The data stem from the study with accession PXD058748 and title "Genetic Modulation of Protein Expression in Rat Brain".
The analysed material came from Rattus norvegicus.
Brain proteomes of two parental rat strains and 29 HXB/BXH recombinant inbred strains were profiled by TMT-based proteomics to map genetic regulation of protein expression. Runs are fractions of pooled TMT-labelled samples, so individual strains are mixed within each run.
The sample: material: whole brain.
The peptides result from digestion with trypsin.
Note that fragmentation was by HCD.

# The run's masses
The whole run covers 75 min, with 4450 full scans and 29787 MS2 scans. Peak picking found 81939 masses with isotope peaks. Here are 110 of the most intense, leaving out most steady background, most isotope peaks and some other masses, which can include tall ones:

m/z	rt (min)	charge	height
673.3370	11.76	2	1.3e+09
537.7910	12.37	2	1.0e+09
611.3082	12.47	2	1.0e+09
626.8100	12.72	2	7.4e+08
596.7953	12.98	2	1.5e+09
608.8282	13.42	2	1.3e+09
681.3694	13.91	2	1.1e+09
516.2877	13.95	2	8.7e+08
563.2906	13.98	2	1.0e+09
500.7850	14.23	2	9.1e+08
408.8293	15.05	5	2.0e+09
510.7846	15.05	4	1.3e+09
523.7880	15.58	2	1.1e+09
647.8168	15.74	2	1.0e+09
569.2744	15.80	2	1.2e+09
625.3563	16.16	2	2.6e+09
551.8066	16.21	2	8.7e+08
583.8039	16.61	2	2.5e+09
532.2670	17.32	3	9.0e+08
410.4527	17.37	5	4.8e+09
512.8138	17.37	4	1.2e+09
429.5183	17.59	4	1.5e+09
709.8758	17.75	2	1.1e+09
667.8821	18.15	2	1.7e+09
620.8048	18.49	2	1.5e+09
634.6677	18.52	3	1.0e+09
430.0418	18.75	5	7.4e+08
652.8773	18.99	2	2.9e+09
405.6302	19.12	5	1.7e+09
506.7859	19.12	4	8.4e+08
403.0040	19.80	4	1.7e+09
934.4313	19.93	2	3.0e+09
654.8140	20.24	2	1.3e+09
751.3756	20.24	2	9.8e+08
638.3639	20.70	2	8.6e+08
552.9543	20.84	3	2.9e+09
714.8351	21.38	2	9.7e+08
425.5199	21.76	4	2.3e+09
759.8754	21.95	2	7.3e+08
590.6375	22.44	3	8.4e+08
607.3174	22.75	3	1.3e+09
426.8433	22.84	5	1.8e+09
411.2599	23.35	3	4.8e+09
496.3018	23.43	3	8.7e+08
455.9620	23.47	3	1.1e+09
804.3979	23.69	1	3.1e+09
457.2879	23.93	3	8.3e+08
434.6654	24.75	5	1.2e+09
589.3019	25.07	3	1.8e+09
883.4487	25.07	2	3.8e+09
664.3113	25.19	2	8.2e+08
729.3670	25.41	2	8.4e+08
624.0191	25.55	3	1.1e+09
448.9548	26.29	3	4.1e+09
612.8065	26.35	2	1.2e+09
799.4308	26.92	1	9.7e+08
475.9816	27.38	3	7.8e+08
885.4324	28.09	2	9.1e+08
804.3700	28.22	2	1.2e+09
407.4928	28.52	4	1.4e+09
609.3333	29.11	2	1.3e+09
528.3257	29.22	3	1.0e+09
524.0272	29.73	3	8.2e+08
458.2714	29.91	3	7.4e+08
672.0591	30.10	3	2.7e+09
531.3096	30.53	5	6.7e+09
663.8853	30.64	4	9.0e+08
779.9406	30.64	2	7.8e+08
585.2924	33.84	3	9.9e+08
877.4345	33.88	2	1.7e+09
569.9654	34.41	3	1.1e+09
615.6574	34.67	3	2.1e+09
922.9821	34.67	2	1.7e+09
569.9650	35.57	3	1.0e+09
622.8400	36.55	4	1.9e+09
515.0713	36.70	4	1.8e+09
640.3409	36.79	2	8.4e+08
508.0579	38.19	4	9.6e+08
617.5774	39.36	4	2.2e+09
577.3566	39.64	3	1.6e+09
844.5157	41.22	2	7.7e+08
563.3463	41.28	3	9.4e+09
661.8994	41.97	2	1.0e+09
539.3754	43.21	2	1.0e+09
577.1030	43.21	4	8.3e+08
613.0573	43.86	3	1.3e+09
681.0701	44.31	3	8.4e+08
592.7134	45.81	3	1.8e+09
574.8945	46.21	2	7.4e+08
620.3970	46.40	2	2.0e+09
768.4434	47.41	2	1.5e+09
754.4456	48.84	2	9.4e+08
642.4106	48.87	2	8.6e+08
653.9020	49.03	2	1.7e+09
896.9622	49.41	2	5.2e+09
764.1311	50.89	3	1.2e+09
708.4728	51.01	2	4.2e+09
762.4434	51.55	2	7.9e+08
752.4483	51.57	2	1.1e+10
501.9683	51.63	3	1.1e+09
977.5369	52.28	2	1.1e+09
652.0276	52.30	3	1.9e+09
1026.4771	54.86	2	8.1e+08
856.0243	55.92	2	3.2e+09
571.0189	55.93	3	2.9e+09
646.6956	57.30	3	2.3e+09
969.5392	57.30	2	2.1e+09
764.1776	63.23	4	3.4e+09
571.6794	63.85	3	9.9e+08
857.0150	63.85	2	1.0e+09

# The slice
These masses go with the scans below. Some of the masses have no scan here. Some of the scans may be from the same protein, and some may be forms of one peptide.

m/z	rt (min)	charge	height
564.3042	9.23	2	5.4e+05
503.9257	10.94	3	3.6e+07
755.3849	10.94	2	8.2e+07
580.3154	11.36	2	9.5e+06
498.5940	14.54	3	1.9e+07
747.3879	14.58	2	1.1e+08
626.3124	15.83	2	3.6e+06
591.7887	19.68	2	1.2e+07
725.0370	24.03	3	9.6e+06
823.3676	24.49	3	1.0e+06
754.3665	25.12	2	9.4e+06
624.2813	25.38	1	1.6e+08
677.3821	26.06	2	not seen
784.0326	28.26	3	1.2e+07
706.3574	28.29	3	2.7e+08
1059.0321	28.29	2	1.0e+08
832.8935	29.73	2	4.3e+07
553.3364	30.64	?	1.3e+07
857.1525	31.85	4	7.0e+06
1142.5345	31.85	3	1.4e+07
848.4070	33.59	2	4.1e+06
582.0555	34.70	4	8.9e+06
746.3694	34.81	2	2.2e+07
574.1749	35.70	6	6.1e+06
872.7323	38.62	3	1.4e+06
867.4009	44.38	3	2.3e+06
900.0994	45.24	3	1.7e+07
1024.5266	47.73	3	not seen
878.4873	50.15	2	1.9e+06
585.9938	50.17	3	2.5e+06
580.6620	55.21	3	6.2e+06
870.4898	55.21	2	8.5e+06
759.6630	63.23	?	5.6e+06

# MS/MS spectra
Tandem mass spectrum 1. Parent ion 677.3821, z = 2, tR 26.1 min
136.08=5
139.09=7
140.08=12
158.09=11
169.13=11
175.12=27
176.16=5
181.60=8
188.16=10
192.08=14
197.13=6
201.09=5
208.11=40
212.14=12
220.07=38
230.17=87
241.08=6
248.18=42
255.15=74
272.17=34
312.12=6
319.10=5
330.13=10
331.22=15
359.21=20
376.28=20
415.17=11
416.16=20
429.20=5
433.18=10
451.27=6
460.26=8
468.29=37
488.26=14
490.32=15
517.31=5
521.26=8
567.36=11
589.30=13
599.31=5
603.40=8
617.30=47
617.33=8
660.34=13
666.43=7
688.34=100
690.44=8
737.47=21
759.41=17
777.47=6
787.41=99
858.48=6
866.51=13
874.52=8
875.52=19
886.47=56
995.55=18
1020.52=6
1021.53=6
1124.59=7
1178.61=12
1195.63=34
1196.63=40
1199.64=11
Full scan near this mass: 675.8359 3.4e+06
Interpreted peaks:
158.09,y1-NH3
169.13,int. VP-CO
175.12,y1
197.13,int. VP
201.09,int. EA
230.17,tag ion
255.15,y2-NH3
272.17,y2
312.12,int. EEA-H2O
330.13,int. EEA
331.22,a1
359.21,b1
429.20,int. EEAV
451.27,y4-NH3
460.26,a2
468.29,y4
488.26,b2
567.36,y5
589.30,a3
617.30,b3
660.34,a4
666.43,y6
688.34,b4
737.47,y7
759.41,a5
787.41,b5
858.48,a6
866.51,y8
886.47,b6
995.55,y9
Potential peptides:
  [TMT6plex]-EEEAVVPVPR: 99%

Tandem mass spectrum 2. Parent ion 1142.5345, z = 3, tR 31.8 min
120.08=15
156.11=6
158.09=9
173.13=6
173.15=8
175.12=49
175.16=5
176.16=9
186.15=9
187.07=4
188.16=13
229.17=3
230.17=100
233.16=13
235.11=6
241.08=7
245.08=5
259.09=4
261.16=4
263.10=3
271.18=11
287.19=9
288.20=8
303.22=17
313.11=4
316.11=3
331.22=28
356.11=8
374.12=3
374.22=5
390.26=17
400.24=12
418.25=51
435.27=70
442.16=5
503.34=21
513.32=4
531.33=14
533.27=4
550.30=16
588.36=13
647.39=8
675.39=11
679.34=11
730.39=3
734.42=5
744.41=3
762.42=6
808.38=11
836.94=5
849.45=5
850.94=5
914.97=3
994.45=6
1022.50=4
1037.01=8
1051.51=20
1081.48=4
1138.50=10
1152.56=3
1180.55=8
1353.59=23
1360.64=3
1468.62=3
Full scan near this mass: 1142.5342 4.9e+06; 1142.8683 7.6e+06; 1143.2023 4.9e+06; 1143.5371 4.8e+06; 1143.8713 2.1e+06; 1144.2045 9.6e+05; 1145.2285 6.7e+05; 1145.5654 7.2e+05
Interpreted peaks:
120.08,F immonium
158.09,y1-NH3
175.12,y1
187.07,int. GE
230.17,tag ion
233.16,int. FI-CO
235.11,int. DF-CO
241.08,int. EE-H2O
245.08,int. DE
259.09,int. EE
261.16,int. FI
263.10,int. DF
271.18,y2-NH3
288.20,y2
303.22,a1
316.11,int. GEE
331.22,b1
356.11,int. EED-H2O
374.12,int. EED
390.26,a2
400.24,b2-H2O
418.25,b2
435.27,y3
503.34,a3
513.32,b3-H2O
531.33,b3
533.27,y4-NH3
550.30,y4
588.36,b4
647.39,a5
675.39,b5
679.34,y5
730.39,int. K[TMT6plex]QED
734.42,a6
744.41,b6-H2O
762.42,b6
808.38,y6
849.45,b7
850.94,b12++
914.97,b13++
994.45,y8
1037.01,b15++
1051.51,b9
1081.48,y9
1138.50,y10
1152.56,a10
1180.55,b10
1353.59,y12
1468.62,y13
Potential peptides:
  [TMT6plex]-TSIGSSSSDEYK[TMT6plex]QEDSQGSGEEEDFIR: 99%

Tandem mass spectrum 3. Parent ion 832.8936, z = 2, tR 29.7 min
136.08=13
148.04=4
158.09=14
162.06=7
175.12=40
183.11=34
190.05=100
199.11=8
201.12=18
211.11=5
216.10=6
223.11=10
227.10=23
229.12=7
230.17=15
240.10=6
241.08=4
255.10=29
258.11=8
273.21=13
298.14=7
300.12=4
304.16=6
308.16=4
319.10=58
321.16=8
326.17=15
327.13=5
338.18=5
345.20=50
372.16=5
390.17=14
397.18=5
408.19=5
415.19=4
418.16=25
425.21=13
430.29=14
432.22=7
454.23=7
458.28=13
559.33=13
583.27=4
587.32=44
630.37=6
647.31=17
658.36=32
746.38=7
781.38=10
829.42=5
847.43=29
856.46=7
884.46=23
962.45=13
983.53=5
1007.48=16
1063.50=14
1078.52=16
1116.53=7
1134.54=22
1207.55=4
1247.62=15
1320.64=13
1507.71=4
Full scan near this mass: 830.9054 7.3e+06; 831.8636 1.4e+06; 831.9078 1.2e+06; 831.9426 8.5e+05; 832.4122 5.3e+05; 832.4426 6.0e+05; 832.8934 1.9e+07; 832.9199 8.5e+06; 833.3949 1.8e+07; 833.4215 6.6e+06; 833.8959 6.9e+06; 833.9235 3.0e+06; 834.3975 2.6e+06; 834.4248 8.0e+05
Interpreted peaks:
158.09,y1-NH3
162.06,a1
175.12,y1
183.11,int. TV-H2O
190.05,b1
201.12,int. TV
211.11,int. EV-H2O
216.10,int. SQ
229.12,int. EV
240.10,int. QE-H2O
255.10,b2-CH4SO
258.11,int. QE
304.16,y2
319.10,b2
390.17,a3
415.19,y3-NH3
418.16,b3
432.22,y3
647.31,y5
746.38,y6
829.42,y7-H2O
847.43,y7
962.45,y8
1063.50,y9
1116.53,y10-H2O
1134.54,y10
1247.62,y11
Potential peptides:
  [Acetyl]-M[Oxidation]EVLATDTVSQQER: 99%

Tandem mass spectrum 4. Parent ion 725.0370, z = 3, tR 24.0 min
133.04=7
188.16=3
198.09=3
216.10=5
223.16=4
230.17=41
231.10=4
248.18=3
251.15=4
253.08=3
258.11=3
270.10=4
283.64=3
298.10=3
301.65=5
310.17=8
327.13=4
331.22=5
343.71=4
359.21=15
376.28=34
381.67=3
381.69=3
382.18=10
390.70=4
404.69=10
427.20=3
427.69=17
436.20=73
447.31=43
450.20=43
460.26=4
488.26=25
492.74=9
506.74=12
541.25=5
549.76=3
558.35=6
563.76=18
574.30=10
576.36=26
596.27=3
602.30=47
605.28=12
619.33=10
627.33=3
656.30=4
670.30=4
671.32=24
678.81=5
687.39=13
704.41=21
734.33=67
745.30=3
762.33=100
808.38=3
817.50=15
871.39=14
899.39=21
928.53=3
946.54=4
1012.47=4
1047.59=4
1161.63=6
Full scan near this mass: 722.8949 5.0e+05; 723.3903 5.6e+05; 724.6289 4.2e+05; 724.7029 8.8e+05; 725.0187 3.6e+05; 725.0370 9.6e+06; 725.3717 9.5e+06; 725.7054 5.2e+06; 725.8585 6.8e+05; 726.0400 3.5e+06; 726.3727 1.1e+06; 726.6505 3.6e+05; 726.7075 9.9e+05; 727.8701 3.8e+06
Interpreted peaks:
133.04,C(cam) immonium
198.09,int. NT-H2O
216.10,int. NT
223.16,int. HL-CO
230.17,tag ion
231.10,int. TE
251.15,int. HL
258.11,int. QE
270.10,int. C[Carbamidomethyl]H-CO
298.10,int. C[Carbamidomethyl]H
331.22,a1
343.71,y4-H2O++
359.21,b1
376.28,y1
447.31,y2
450.20,b5++
460.26,a2
488.26,b2
506.74,b6++
558.35,y3-H2O
563.76,b7++
574.30,a3
576.36,y3
602.30,b3
605.28,b8-H2O++
670.30,b9-NH3++
678.81,b9++
687.39,y4-NH3
704.41,y4
734.33,a4
745.30,b4-NH3
762.33,b4
817.50,y5
871.39,a5
899.39,b5
928.53,y6-H2O
946.54,y6
1012.47,b6
1047.59,y7
1161.63,y8
Potential peptides:
  [TMT6plex]-EENC[Carbamidomethyl]HLNTELQEAK[TMT6plex]: 99%

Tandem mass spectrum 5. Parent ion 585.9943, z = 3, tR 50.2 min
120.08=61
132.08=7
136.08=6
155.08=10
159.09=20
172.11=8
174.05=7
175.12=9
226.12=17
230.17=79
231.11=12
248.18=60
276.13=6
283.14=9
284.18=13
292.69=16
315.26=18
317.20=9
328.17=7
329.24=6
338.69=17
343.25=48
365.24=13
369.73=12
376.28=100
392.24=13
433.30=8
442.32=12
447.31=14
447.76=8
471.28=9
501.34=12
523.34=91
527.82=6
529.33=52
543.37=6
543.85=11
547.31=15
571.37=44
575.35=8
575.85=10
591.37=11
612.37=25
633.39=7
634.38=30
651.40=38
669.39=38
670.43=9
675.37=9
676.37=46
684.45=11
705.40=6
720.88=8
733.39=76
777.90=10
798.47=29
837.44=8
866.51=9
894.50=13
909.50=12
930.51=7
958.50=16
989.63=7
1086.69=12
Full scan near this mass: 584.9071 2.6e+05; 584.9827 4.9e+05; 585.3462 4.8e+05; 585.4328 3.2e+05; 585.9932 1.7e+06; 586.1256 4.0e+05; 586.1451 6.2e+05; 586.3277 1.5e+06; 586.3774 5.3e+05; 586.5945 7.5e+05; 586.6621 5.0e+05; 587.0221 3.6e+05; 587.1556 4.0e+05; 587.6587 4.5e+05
Interpreted peaks:
120.08,F immonium
155.08,int. GP
159.09,W immonium
226.12,int. PQ
230.17,tag ion
276.13,int. QF
283.14,int. GPQ
315.26,a1
343.25,b1
376.28,y1
501.34,a2
523.34,y2
529.33,b2
612.37,b3-CH4SO
633.39,y3-H2O
634.38,y3-NH3
651.40,y3
669.39,b4-CH4SO
676.37,b3
705.40,a4
733.39,b4
798.47,y4
894.50,b6-CH4SO
909.50,y5-NH3
930.51,a6
958.50,b6
Potential peptides:
  [TMT6plex]-LWM[Oxidation]GPQFQFK[TMT6plex]: 99%

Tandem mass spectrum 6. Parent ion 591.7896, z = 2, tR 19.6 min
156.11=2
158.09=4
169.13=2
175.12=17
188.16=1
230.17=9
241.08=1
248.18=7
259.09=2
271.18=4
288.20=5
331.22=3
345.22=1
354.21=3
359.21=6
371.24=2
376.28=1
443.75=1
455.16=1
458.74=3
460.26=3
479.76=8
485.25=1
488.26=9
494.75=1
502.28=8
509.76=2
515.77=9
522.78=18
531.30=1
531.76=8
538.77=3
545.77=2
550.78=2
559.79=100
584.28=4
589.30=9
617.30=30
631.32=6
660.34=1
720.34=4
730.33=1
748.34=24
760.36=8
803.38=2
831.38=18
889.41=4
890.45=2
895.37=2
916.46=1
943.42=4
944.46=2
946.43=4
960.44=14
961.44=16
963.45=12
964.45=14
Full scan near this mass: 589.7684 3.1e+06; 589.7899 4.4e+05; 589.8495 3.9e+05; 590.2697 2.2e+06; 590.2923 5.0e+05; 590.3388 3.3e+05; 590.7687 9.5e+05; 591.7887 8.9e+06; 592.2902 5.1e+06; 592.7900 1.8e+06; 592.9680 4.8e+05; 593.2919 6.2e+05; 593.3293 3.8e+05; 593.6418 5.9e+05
Interpreted peaks:
158.09,y1-NH3
175.12,y1
230.17,tag ion
271.18,y2-NH3
288.20,y2
331.22,a1
359.21,b1
371.24,y3-CH4SO
460.26,a2
488.26,b2
502.28,y4-CH4SO
559.79,prec-CH4SO++
589.30,a3
617.30,b3
631.32,y5-CH4SO
720.34,a4
730.33,b4-H2O
748.34,b4
760.36,y6-CH4SO
831.38,b5-CH4SO
895.37,b5
944.46,b6-CH4SO
Potential peptides:
  [TMT6plex]-EEEMM[Oxidation]IR: 98%

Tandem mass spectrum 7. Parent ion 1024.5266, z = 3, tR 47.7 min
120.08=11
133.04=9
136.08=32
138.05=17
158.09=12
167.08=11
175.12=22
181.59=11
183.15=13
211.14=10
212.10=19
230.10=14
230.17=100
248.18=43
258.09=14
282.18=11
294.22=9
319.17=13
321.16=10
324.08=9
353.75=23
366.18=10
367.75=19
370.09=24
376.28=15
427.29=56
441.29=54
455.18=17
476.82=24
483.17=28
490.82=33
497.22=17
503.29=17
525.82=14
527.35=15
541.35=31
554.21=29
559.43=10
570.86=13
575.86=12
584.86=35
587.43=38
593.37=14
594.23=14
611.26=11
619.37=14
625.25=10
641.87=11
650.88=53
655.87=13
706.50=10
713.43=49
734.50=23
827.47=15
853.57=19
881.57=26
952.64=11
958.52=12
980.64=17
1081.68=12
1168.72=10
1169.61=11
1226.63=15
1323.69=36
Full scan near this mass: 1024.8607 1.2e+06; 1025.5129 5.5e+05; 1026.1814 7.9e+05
Interpreted peaks:
120.08,F immonium
133.04,C(cam) immonium
136.08,Y immonium
158.09,y1-NH3
175.12,y1
183.15,int. PI-CO
211.14,int. PI
212.10,int. PN
230.10,int. PC[Carbamidomethyl]-CO
230.17,tag ion
258.09,int. PC[Carbamidomethyl]
282.18,int. PIA
294.22,b1++
319.17,y3
366.18,int. PGPN
367.75,b2++
441.29,b3++
490.82,b4++
497.22,int. PGPNM
503.29,y5
541.35,b5++
559.43,a1
575.86,b6-H2O++
584.86,b6++
587.43,b1
611.26,int. PGPNMN
655.87,b7-H2O++
706.50,a2
713.43,y7
734.50,b2
827.47,y8
853.57,a3
881.57,b3
952.64,a4
958.52,y9
980.64,b4
1081.68,b5
1168.72,b6
1169.61,y11
1226.63,y12
1323.69,y13
Potential peptides:
  [TMT6plex]-K[TMT6plex]FFVTSC[Carbamidomethyl]YPC[Carbamidomethyl]PGPNMNPIALGSR: 99%

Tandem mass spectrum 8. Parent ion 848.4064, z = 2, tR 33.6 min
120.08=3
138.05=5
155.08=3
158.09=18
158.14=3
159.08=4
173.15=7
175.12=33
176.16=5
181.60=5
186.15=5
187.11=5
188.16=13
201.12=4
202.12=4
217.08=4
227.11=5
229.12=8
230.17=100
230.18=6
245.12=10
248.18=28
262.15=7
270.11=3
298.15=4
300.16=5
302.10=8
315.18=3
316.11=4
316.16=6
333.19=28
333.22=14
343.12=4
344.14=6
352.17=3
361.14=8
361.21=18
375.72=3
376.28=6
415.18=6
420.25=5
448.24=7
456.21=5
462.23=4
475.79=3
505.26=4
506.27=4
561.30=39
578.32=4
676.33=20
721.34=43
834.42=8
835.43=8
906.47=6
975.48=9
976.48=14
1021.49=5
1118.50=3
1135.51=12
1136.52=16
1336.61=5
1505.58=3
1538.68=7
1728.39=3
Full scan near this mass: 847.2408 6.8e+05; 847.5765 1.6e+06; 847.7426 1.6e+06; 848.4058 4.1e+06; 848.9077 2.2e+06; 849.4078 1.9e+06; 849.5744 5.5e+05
Interpreted peaks:
158.09,y1-NH3
159.08,int. GT
175.12,y1
201.12,int. DL-CO
217.08,int. TD
229.12,int. DL
230.17,tag ion
245.12,y2-NH3
262.15,y2
300.16,int. DLA
302.10,int. ADD
315.18,y3-H2O
316.16,y3-NH3
333.19,y3
333.22,a1
344.14,int. DVE
361.14,int. SGTD
361.21,b1
415.18,int. DLAD
420.25,a2
448.24,b2
462.23,y4
505.26,b3
561.30,y5
676.33,y6
721.34,b5
834.42,b6
835.43,b6 M+1
975.48,y9
1135.51,b9
1136.52,b9 M+1
Potential peptides:
  [TMT6plex]-MSGTDLADDVEASR: 99%

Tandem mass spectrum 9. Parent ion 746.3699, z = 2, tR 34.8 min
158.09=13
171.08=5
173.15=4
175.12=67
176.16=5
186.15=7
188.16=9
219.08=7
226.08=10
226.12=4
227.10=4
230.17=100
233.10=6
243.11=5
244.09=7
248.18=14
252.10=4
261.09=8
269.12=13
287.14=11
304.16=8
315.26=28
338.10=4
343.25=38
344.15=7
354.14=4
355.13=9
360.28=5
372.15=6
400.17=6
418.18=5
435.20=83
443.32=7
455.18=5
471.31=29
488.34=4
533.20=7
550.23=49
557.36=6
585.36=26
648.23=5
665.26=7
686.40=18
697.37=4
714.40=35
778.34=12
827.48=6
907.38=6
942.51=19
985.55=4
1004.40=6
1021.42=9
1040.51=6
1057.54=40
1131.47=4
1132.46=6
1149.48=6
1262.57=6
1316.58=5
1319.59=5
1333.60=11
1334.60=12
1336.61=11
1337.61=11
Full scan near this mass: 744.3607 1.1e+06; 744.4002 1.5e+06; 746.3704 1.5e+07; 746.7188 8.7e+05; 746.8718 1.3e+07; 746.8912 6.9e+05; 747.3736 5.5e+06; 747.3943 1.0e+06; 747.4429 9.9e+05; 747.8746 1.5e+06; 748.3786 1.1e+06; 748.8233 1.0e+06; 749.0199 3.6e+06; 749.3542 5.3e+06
Interpreted peaks:
158.09,y1-NH3
175.12,y1
226.08,int. NE-H2O
230.17,tag ion
233.10,int. ME-CO
243.11,int. QN
244.09,int. NE
261.09,int. ME
287.14,y2-NH3
304.16,y2
315.26,a1
343.25,b1
344.15,int. LDD
354.14,int. QNE-H2O
372.15,int. QNE
418.18,y3-NH3
435.20,y3
443.32,a2
471.31,b2
533.20,y4-NH3
550.23,y4
557.36,a3
585.36,b3
648.23,y5-NH3
665.26,y5
686.40,a4
697.37,b4-NH3
714.40,b4
778.34,y6
827.48,b5
907.38,y7
942.51,b6
1004.40,y8-NH3
1021.42,y8
1040.51,b7-NH3
1057.54,b7
1131.47,y9-H2O
1132.46,y9-NH3
1149.48,y9
Potential peptides:
  [TMT6plex]-LQNELDDMER: 99%

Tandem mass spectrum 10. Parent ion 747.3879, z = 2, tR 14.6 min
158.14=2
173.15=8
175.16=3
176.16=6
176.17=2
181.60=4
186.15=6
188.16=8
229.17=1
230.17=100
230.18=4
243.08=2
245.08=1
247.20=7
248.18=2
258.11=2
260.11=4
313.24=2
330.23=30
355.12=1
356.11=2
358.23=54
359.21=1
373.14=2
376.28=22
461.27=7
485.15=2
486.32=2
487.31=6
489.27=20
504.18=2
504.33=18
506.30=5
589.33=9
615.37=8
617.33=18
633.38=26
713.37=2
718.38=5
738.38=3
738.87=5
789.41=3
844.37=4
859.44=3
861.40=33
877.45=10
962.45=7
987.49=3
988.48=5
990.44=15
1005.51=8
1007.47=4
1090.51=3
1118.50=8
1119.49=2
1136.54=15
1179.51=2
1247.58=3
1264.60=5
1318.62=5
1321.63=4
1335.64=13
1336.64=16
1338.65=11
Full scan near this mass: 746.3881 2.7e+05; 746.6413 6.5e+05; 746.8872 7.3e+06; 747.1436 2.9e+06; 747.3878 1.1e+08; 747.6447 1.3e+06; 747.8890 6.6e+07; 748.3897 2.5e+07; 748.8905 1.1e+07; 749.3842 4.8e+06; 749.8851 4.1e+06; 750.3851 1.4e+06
Interpreted peaks:
230.17,tag ion
245.08,int. ED
258.11,int. QE
260.11,int. MQ
330.23,a1
355.12,int. QED-H2O
358.23,b1
373.14,int. QED
376.28,y1
461.27,a2
486.32,y2-H2O
487.31,y2-NH3
489.27,b2
504.18,int. MQED
504.33,y2
589.33,a3
615.37,y3-H2O
617.33,b3
633.38,y3
738.38,prec-H2O++
738.87,prec-NH3++
844.37,b5-NH3
859.44,y5-H2O
861.40,b5
877.45,y5
962.45,a6
987.49,y6-H2O
988.48,y6-NH3
990.44,b6
1005.51,y6
1090.51,a7
1118.50,b7
1136.54,y7
Potential peptides:
  [TMT6plex]-QMQEDEQK[TMT6plex]: 99%

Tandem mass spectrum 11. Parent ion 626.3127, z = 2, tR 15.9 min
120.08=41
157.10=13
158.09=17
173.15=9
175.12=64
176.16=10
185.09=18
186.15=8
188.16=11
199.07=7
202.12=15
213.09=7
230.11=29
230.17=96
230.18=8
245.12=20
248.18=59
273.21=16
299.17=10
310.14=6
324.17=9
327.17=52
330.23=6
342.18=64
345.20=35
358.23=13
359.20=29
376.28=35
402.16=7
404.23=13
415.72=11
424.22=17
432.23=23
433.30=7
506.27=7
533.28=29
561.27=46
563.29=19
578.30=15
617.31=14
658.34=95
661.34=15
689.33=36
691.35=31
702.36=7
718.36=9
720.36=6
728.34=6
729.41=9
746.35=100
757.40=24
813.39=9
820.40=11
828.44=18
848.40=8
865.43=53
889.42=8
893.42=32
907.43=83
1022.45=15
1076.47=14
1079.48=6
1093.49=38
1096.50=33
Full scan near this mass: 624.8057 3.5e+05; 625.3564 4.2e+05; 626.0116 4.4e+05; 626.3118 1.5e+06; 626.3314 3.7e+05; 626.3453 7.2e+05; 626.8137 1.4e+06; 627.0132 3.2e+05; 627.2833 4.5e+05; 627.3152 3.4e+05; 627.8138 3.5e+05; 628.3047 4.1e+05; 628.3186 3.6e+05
Interpreted peaks:
120.08,F immonium
157.10,int. PS-CO
158.09,y1-NH3
175.12,y1
185.09,int. PS
230.17,tag ion
245.12,y2-NH3
342.18,y3-NH3
345.20,b1
359.20,y3
402.16,int. SEQG
404.23,a2
432.23,b2
506.27,y4
533.28,a3
561.27,b3
563.29,y5
617.31,prec-H2O++
661.34,a4
689.33,b4
691.35,y6
718.36,a5
728.34,b5-H2O
746.35,b5
820.40,y7
865.43,a6
889.42,y8-H2O
893.42,b6
907.43,y8
Potential peptides:
  [TMT6plex]-DSEQGFPSR: 99%

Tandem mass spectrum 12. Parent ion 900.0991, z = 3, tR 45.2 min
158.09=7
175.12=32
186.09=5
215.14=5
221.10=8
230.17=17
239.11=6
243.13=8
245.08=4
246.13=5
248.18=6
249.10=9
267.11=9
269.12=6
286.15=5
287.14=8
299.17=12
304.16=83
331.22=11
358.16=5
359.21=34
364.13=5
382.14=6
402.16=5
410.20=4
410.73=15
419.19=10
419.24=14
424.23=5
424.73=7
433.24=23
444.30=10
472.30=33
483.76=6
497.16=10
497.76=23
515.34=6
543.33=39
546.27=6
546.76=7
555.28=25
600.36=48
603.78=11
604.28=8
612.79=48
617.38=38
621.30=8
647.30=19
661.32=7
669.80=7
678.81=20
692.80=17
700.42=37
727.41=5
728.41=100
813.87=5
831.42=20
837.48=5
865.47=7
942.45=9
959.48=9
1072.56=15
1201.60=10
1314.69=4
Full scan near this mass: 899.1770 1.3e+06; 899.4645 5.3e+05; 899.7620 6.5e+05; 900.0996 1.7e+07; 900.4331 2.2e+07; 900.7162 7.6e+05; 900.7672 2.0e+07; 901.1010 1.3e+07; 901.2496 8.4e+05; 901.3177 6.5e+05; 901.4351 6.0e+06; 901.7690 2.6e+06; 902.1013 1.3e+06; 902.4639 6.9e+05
Interpreted peaks:
158.09,y1-NH3
175.12,y1
186.09,int. GQ
215.14,int. LE-CO
230.17,tag ion
239.11,int. HE-CO
243.13,int. LE
245.08,int. ED
249.10,int. HE-H2O
267.11,int. HE
286.15,y2-H2O
287.14,y2-NH3
299.17,int. LQG
304.16,y2
331.22,a1
358.16,int. LED
359.21,b1
364.13,int. HED-H2O
382.14,int. HED
402.16,y3-NH3
419.19,y3
424.23,b6-H2O++
424.73,b6-NH3++
433.24,b6++
444.30,a2
472.30,b2
497.16,int. HEDD
497.76,b7++
515.34,a3
543.33,b3
546.27,b8-H2O++
546.76,b8-NH3++
555.28,b8++
600.36,b4
603.78,b9-H2O++
604.28,b9-NH3++
612.79,b9++
661.32,y5
692.80,b10++
700.42,a5
728.41,b5
813.87,b12++
831.42,y7
837.48,a6
865.47,b6
942.45,y8-NH3
959.48,y8
1072.56,y9
1201.60,y10
1314.69,y11
Potential peptides:
  [TMT6plex]-ELAGQHEDDC[Carbamidomethyl]LELQGLLEDER: 99%

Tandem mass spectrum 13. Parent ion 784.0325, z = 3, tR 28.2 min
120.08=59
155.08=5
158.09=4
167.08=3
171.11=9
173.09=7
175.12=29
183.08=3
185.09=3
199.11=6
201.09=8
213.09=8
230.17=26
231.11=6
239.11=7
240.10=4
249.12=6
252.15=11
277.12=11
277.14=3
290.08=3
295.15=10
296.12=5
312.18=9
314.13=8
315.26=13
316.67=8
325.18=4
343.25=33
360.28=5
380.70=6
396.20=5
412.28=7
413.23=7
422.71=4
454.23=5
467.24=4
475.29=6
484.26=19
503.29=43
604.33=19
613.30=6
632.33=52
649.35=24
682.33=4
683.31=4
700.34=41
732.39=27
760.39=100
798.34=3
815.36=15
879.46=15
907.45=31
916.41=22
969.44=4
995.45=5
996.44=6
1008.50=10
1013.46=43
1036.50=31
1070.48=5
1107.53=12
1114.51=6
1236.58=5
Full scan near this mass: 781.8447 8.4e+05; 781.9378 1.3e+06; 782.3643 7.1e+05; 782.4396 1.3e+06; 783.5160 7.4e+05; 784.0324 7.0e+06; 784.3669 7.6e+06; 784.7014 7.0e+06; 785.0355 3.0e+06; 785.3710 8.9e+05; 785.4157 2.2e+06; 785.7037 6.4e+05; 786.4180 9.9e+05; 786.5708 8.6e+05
Interpreted peaks:
120.08,F immonium
155.08,int. AT-H2O
158.09,y1-NH3
171.11,int. TP-CO
173.09,int. AT
175.12,y1
183.08,int. EA-H2O
199.11,int. TP
201.09,int. EA
230.17,tag ion
239.11,int. TH
249.12,int. FE-CO
277.12,int. FE
290.08,int. C[Carbamidomethyl]E
295.15,y2-NH3
296.12,int. PTD-H2O
312.18,y2
314.13,int. PTD
315.26,a1
343.25,b1
396.20,y3-NH3
413.23,y3
467.24,y4-NH3
475.29,a2
484.26,y4
503.29,b2
604.33,a3
613.30,y5
632.33,b3
682.33,y6-H2O
683.31,y6-NH3
700.34,y6
732.39,a4
760.39,b4
798.34,y7-NH3
815.36,y7
879.46,a5
907.45,b5
916.41,y8
995.45,y9-H2O
996.44,y9-NH3
1008.50,a6
1013.46,y9
1036.50,b6
1107.53,b7
1114.51,y10
1236.58,b8
Potential peptides:
  [TMT6plex]-IC[Carbamidomethyl]EQFEAETPTDSEATHR: 99%

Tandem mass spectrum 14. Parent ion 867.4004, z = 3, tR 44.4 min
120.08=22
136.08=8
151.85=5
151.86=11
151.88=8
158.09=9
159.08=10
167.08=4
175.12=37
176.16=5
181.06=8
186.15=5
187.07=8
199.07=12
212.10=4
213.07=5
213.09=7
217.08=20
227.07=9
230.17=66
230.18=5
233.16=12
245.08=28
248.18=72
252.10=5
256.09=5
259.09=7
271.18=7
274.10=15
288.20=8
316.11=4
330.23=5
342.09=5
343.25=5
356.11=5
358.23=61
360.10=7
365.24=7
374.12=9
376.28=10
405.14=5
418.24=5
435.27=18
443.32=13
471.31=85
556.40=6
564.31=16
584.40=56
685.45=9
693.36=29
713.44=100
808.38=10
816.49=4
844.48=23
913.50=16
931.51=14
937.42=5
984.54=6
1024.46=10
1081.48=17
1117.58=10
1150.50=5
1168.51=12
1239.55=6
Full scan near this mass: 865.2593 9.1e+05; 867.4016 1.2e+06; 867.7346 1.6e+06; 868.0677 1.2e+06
Interpreted peaks:
120.08,F immonium
158.09,y1-NH3
159.08,int. SA
175.12,y1
187.07,int. AD
199.07,int. SE-H2O
217.08,int. SE
227.07,int. DE-H2O
230.17,tag ion
245.08,int. DE
256.09,int. SAD-H2O
259.09,int. EE
271.18,y2-NH3
274.10,int. SAD
288.20,y2
316.11,int. ADE
330.23,a1
342.09,int. DED-H2O
356.11,int. EDE-H2O
358.23,b1
360.10,int. DED
374.12,int. EDE
405.14,int. MSAD
418.24,y3-NH3
435.27,y3
443.32,a2
471.31,b2
556.40,a3
564.31,y4
584.40,b3
685.45,a4
693.36,y5
713.44,b4
808.38,y6
816.49,a5
844.48,b5
913.50,b6-H2O
931.51,b6
937.42,y7
984.54,b7-H2O
1024.46,y8
1081.48,y9
1117.58,b8
1150.50,y10-H2O
1168.51,y10
1239.55,y11
Potential peptides:
  [TMT6plex]-QIIEMSADEDASGSEDEEFIR: 99%

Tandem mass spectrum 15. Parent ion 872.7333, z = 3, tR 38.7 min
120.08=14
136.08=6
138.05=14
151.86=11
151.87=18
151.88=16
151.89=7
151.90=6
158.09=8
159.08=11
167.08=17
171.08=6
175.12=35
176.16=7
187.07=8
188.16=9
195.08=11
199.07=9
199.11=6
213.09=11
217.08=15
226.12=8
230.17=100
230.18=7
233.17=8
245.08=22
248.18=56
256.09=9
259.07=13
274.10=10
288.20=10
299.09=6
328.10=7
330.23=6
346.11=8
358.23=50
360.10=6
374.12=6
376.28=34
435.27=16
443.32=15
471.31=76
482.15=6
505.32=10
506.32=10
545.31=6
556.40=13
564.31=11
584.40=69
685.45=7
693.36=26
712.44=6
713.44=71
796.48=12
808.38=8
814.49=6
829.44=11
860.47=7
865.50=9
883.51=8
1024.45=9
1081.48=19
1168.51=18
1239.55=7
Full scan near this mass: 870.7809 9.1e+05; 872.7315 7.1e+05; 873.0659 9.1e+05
Relative to scan 14, this peptide measures about 16.00 Da heavier. The peaks in common include scan 14's y3, y4, y5, y6, y8, y9, y10 and y11. Moved by the same mass: that scan's b5 to 860.47.
Interpreted peaks:
120.08,F immonium
158.09,y1-NH3
159.08,int. SA
175.12,y1
187.07,int. AD
199.07,int. SE-H2O
217.08,int. SE
230.17,tag ion
245.08,int. DE
256.09,int. SAD-H2O
274.10,int. SAD
288.20,y2
330.23,a1
358.23,b1
360.10,int. DED
374.12,int. EDE
435.27,y3
443.32,a2
471.31,b2
556.40,a3
564.31,y4
584.40,b3
685.45,a4
693.36,y5
713.44,b4
796.48,b5-CH4SO
808.38,y6
860.47,b5
883.51,b6-CH4SO
1024.45,y8
1081.48,y9
1168.51,y10
1239.55,y11
Potential peptides:
  [TMT6plex]-QIIEM[Oxidation]SADEDASGSEDEEFIR: 99%

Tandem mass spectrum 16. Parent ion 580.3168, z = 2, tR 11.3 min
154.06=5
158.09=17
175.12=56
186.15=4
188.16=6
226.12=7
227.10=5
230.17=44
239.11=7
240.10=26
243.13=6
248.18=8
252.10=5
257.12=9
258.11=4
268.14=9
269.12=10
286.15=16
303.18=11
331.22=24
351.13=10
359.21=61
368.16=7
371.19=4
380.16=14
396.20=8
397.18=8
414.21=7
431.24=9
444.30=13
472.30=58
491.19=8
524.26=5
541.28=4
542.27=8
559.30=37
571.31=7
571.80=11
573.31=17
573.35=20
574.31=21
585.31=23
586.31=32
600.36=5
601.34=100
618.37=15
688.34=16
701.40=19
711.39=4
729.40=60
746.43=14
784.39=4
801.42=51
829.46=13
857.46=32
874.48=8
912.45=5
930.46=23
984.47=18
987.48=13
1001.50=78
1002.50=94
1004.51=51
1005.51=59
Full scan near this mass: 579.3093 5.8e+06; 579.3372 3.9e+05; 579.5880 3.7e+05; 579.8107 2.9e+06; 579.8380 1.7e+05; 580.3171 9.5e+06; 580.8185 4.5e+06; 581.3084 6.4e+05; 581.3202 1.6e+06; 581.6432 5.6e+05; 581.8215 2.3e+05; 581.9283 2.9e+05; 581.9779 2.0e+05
Interpreted peaks:
158.09,y1-NH3
175.12,y1
230.17,tag ion
240.10,int. EQ-H2O
243.13,int. LE
257.12,int. QQ
258.11,int. EQ
286.15,y2-NH3
303.18,y2
331.22,a1
359.21,b1
371.19,int. LEQ
414.21,y3-NH3
431.24,y3
444.30,a2
472.30,b2
541.28,y4-H2O
542.27,y4-NH3
559.30,y4
571.31,prec-H2O++
571.80,prec-NH3++
573.35,a3
601.34,b3
688.34,y5
701.40,a4
711.39,b4-H2O
729.40,b4
784.39,y6-NH3
801.42,y6
829.46,a5
857.46,b5
Potential peptides:
  [TMT6plex]-ELEQQQR: 99%

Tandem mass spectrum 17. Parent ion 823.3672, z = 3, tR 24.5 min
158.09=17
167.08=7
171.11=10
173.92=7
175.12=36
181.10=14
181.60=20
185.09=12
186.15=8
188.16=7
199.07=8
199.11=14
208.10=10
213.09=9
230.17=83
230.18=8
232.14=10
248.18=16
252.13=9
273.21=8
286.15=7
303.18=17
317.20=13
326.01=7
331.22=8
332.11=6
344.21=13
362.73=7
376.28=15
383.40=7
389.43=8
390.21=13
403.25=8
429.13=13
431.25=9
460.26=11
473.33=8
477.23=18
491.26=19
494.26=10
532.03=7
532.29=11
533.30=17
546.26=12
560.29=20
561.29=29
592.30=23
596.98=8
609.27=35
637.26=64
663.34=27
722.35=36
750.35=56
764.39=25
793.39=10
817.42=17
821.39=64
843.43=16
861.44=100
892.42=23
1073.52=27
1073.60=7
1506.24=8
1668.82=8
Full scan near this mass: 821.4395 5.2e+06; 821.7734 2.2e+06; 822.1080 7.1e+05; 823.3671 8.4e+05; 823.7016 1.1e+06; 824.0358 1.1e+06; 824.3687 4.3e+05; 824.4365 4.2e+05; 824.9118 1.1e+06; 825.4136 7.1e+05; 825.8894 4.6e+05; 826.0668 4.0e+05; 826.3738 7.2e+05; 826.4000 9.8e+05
Interpreted peaks:
158.09,y1-NH3
171.11,int. PT-CO
175.12,y1
181.10,int. PT-H2O
185.09,int. DP-CO
199.11,int. PT
213.09,int. DP
230.17,tag ion
232.14,y2
286.15,y3-NH3
303.18,y3
317.20,b1
332.11,int. DTD
390.21,y4
477.23,b2
491.26,y5
592.30,y6
609.27,a3
637.26,b3
663.34,y7
722.35,a4
750.35,b4
764.39,y8
793.39,a5
821.39,b5
843.43,y9-H2O
861.44,y9
892.42,b6
1073.52,y11
Potential peptides:
  [TMT6plex]-SC[Carbamidomethyl]C[Carbamidomethyl]LAAGDTDDPDPTATTSAGR: 99%

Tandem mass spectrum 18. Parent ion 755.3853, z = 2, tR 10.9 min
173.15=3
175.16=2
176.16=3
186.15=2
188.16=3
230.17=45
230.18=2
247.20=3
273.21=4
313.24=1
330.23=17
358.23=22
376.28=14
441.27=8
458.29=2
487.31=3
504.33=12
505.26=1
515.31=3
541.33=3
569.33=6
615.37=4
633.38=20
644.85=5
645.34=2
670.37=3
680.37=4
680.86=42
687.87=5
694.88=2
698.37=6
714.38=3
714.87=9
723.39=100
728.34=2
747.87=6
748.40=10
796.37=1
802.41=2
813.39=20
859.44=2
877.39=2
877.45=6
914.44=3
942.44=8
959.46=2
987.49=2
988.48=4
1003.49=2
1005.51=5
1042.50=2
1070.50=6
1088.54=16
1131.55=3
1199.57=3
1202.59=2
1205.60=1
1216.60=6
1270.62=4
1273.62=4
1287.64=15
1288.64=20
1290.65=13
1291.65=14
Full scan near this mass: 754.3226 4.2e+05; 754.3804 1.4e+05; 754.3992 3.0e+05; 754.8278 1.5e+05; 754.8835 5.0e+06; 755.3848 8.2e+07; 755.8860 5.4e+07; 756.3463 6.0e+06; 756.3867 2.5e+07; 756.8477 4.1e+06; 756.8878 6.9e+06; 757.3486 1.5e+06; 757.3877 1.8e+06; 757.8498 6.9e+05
Relative to scan 10, the neutral mass is about 15.99 Da heavier. Recurring here: that scan's b1, y1, y2, y3, y5 and y6. Shifted by that mass: scan 10's b2 to 505.26, b5 to 877.39.
Interpreted peaks:
230.17,tag ion
330.23,a1
358.23,b1
376.28,y1
441.27,b2-CH4SO
487.31,y2-NH3
504.33,y2
505.26,b2
569.33,b3-CH4SO
615.37,y3-H2O
633.38,y3
698.37,b4-CH4SO
723.39,prec-CH4SO++
748.40,y4
813.39,b5-CH4SO
859.44,y5-H2O
877.39,b5
877.45,y5
942.44,b6-CH4SO
987.49,y6-H2O
988.48,y6-NH3
1005.51,y6
1070.50,b7-CH4SO
1088.54,y7-CH4SO
Potential peptides:
  [TMT6plex]-QM[Oxidation]QEDEQK[TMT6plex]: 99%

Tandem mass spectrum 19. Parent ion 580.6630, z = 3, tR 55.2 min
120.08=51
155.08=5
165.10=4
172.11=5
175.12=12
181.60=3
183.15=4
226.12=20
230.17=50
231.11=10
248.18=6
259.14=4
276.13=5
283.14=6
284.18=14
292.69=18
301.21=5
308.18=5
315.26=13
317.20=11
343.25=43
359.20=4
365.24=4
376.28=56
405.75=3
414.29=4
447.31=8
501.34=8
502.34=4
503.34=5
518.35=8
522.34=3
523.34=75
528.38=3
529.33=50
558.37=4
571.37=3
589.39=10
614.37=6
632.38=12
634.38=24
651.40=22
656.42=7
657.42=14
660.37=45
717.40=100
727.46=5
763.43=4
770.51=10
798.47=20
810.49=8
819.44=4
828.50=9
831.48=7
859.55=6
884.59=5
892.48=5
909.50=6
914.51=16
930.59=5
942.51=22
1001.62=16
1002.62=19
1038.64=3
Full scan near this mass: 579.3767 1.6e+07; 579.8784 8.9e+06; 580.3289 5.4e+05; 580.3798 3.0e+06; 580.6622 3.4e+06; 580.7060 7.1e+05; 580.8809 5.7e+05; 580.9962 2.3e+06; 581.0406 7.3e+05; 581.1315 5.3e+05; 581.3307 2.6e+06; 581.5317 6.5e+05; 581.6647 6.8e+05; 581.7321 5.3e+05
Against scan 5, the neutral mass is about 15.99 Da lighter. The peaks in common include scan 5's b1, b2, y1, y2, y3 and y4. Shifted by that mass: scan 5's b3 to 660.37, b4 to 717.40, b6 to 942.51.
Interpreted peaks:
120.08,F immonium
155.08,int. GP
226.12,int. PQ
230.17,tag ion
276.13,int. QF
283.14,int. GPQ
315.26,a1
343.25,b1
376.28,y1
501.34,a2
523.34,y2
529.33,b2
632.38,a3
634.38,y3-NH3
651.40,y3
660.37,b3
717.40,b4
798.47,y4
909.50,y5-NH3
914.51,a6
942.51,b6
Potential peptides:
  [TMT6plex]-LWMGPQFQFK[TMT6plex]: 99%

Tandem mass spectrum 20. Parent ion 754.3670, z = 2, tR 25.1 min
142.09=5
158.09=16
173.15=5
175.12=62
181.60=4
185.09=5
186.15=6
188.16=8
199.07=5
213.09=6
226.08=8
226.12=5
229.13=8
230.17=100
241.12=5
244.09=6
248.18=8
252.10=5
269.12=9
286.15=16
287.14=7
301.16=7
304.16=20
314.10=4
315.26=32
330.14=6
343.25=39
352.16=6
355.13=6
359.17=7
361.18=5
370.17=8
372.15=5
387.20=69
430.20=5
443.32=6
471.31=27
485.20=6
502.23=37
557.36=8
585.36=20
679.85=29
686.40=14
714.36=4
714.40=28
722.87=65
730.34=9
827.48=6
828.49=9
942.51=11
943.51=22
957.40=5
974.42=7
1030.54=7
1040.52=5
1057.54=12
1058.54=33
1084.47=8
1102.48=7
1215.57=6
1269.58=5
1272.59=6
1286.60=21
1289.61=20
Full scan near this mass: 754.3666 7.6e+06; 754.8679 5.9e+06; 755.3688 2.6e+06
Against scan 9, this peptide measures about 15.99 Da heavier. Shared peaks include that scan's b2, b3, b4, b5, b6, b7, y1 and y2.
Interpreted peaks:
158.09,y1-NH3
175.12,y1
230.17,tag ion
286.15,y2-H2O
287.14,y2-NH3
304.16,y2
315.26,a1
343.25,b1
372.15,int. QNE
387.20,y3-CH4SO
443.32,a2
471.31,b2
502.23,y4-CH4SO
557.36,a3
585.36,b3
686.40,a4
714.40,b4
730.34,y6-CH4SO
827.48,b5
942.51,b6
1057.54,b7
Potential peptides:
  [TMT6plex]-LQNELDDM[Oxidation]ER: 99%

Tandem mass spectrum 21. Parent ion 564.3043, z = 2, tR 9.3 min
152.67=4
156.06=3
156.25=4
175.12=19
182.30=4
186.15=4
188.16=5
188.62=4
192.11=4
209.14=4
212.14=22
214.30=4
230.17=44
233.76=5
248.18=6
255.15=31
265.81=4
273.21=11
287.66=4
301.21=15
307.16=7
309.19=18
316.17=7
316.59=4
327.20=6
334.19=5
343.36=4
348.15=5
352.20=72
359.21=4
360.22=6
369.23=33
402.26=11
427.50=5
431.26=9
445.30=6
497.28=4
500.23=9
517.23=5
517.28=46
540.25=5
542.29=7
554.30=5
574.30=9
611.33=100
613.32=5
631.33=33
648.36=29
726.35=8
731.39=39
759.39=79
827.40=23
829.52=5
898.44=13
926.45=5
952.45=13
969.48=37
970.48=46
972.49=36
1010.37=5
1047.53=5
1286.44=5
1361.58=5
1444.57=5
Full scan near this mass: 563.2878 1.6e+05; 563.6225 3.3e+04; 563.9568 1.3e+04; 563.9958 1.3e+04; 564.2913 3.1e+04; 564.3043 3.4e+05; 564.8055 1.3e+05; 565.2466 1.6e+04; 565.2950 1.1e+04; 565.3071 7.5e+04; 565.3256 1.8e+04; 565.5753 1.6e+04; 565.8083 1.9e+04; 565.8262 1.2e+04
Interpreted peaks:
175.12,y1
230.17,tag ion
255.15,y2-NH3
273.21,a1
301.21,b1
352.20,y3-NH3
369.23,y3
402.26,b2
497.28,y4
517.28,b3
554.30,y5
574.30,b4
611.33,y6
613.32,b5-H2O
631.33,b5
726.35,y7
731.39,a6
759.39,b6
827.40,y8
Potential peptides:
  [TMT6plex]-ATDGGQPPR: 99%

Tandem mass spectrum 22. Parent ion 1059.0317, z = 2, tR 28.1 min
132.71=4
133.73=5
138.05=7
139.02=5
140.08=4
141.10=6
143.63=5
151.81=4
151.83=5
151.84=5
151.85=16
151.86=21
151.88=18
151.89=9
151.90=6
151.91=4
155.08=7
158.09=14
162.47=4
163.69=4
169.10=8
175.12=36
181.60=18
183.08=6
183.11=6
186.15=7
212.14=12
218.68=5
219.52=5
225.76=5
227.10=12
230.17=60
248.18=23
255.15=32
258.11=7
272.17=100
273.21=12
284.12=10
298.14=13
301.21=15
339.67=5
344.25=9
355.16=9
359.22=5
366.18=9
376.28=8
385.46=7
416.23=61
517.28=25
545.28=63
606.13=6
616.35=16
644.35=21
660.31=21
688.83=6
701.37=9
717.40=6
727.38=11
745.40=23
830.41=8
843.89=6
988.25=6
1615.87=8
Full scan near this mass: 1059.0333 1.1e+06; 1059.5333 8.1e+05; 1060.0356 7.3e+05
Interpreted peaks:
141.10,int. PA-CO
155.08,int. GP
158.09,y1-NH3
169.10,int. PA
175.12,y1
227.10,int. EP
230.17,tag ion
255.15,y2-NH3
258.11,int. EAG
272.17,y2
273.21,a1
298.14,int. PAE
301.21,b1
355.16,int. GPAE
416.23,b2
517.28,a3
545.28,b3
616.35,a4
644.35,b4
717.40,a5
745.40,b5
Potential peptides:
  [TMT6plex]-ADEVTLSEAGSTTGPAEPR: 90%

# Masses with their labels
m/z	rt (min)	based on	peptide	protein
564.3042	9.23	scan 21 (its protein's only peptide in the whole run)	[TMT6plex]-ATDGGQPPR	Pcdh9 (rests on one peptide)
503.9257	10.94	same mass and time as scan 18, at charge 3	[TMT6plex]-QM[Oxidation]QEDEQK[TMT6plex]	Palm
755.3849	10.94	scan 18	[TMT6plex]-QM[Oxidation]QEDEQK[TMT6plex]	Palm
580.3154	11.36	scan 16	[TMT6plex]-ELEQQQR	Pclo
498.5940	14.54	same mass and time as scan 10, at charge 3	[TMT6plex]-QMQEDEQK[TMT6plex]	Palm
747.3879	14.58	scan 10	[TMT6plex]-QMQEDEQK[TMT6plex]	Palm
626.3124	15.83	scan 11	[TMT6plex]-DSEQGFPSR	Pclo
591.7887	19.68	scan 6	[TMT6plex]-EEEMM[Oxidation]IR	Sfpq
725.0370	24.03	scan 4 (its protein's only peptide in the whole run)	[TMT6plex]-EENC[Carbamidomethyl]HLNTELQEAK[TMT6plex]	Calcoco1 (rests on one peptide)
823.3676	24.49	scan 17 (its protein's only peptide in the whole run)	[TMT6plex]-SC[Carbamidomethyl]C[Carbamidomethyl]LAAGDTDDPDPTATTSAGR	Tbc1d12 (rests on one peptide)
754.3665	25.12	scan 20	[TMT6plex]-LQNELDDM[Oxidation]ER	Ccdc136
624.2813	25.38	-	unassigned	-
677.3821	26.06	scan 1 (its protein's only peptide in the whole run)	[TMT6plex]-EEEAVVPVPR	Nup214 (rests on one peptide)
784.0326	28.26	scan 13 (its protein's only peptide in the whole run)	[TMT6plex]-IC[Carbamidomethyl]EQFEAETPTDSEATHR	Pex19 (rests on one peptide)
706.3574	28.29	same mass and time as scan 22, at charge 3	[TMT6plex]-ADEVTLSEAGSTTGPAEPR	Palm
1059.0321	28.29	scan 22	[TMT6plex]-ADEVTLSEAGSTTGPAEPR	Palm
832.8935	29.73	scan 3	[Acetyl]-M[Oxidation]EVLATDTVSQQER	Palm
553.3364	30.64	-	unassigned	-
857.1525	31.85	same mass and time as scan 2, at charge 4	[TMT6plex]-TSIGSSSSDEYK[TMT6plex]QEDSQGSGEEEDFIR	Pclo
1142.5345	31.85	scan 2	[TMT6plex]-TSIGSSSSDEYK[TMT6plex]QEDSQGSGEEEDFIR	Pclo
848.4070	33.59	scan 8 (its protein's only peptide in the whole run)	[TMT6plex]-MSGTDLADDVEASR	Rgs3 (rests on one peptide)
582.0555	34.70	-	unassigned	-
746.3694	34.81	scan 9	[TMT6plex]-LQNELDDMER	Ccdc136
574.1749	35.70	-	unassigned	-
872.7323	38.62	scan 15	[TMT6plex]-QIIEM[Oxidation]SADEDASGSEDEEFIR	Pclo
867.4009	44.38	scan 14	[TMT6plex]-QIIEMSADEDASGSEDEEFIR	Pclo
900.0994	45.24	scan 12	[TMT6plex]-ELAGQHEDDC[Carbamidomethyl]LELQGLLEDER	Ccdc136
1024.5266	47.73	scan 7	[TMT6plex]-K[TMT6plex]FFVTSC[Carbamidomethyl]YPC[Carbamidomethyl]PGPNMNPIALGSR	Bcas3
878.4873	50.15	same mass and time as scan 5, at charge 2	[TMT6plex]-LWM[Oxidation]GPQFQFK[TMT6plex]	Bcas3
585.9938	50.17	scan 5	[TMT6plex]-LWM[Oxidation]GPQFQFK[TMT6plex]	Bcas3
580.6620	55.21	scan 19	[TMT6plex]-LWMGPQFQFK[TMT6plex]	Bcas3
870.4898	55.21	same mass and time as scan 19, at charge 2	[TMT6plex]-LWMGPQFQFK[TMT6plex]	Bcas3
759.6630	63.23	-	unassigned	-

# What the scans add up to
- Scans 2, 11, 14, 15 and 16: 4 peptides of Protein piccolo (Pclo, Q9JKS6). These scans cover residues 1429-1437, 1478-1504, 1506-1526 and 1741-1747 of its 5085 residues.
- Scans 3, 10, 18 and 22: 3 peptides of Paralemmin-1 (Palm, Q920Q0). These scans cover residues 1-14, 73-80 and 238-256 of its 383 residues.
- Scans 5, 7 and 19: 2 peptides of BCAS3 microtubule associated cell migration factor (Bcas3, A0A8I6GK77). These scans cover residues 216-238 and 723-732 of its 1009 residues.
- Scans 9, 12 and 20: 2 peptides of Coiled-coil domain containing 136 (Ccdc136, D4AAR7). These scans cover residues 189-209 and 290-299 of its 1249 residues.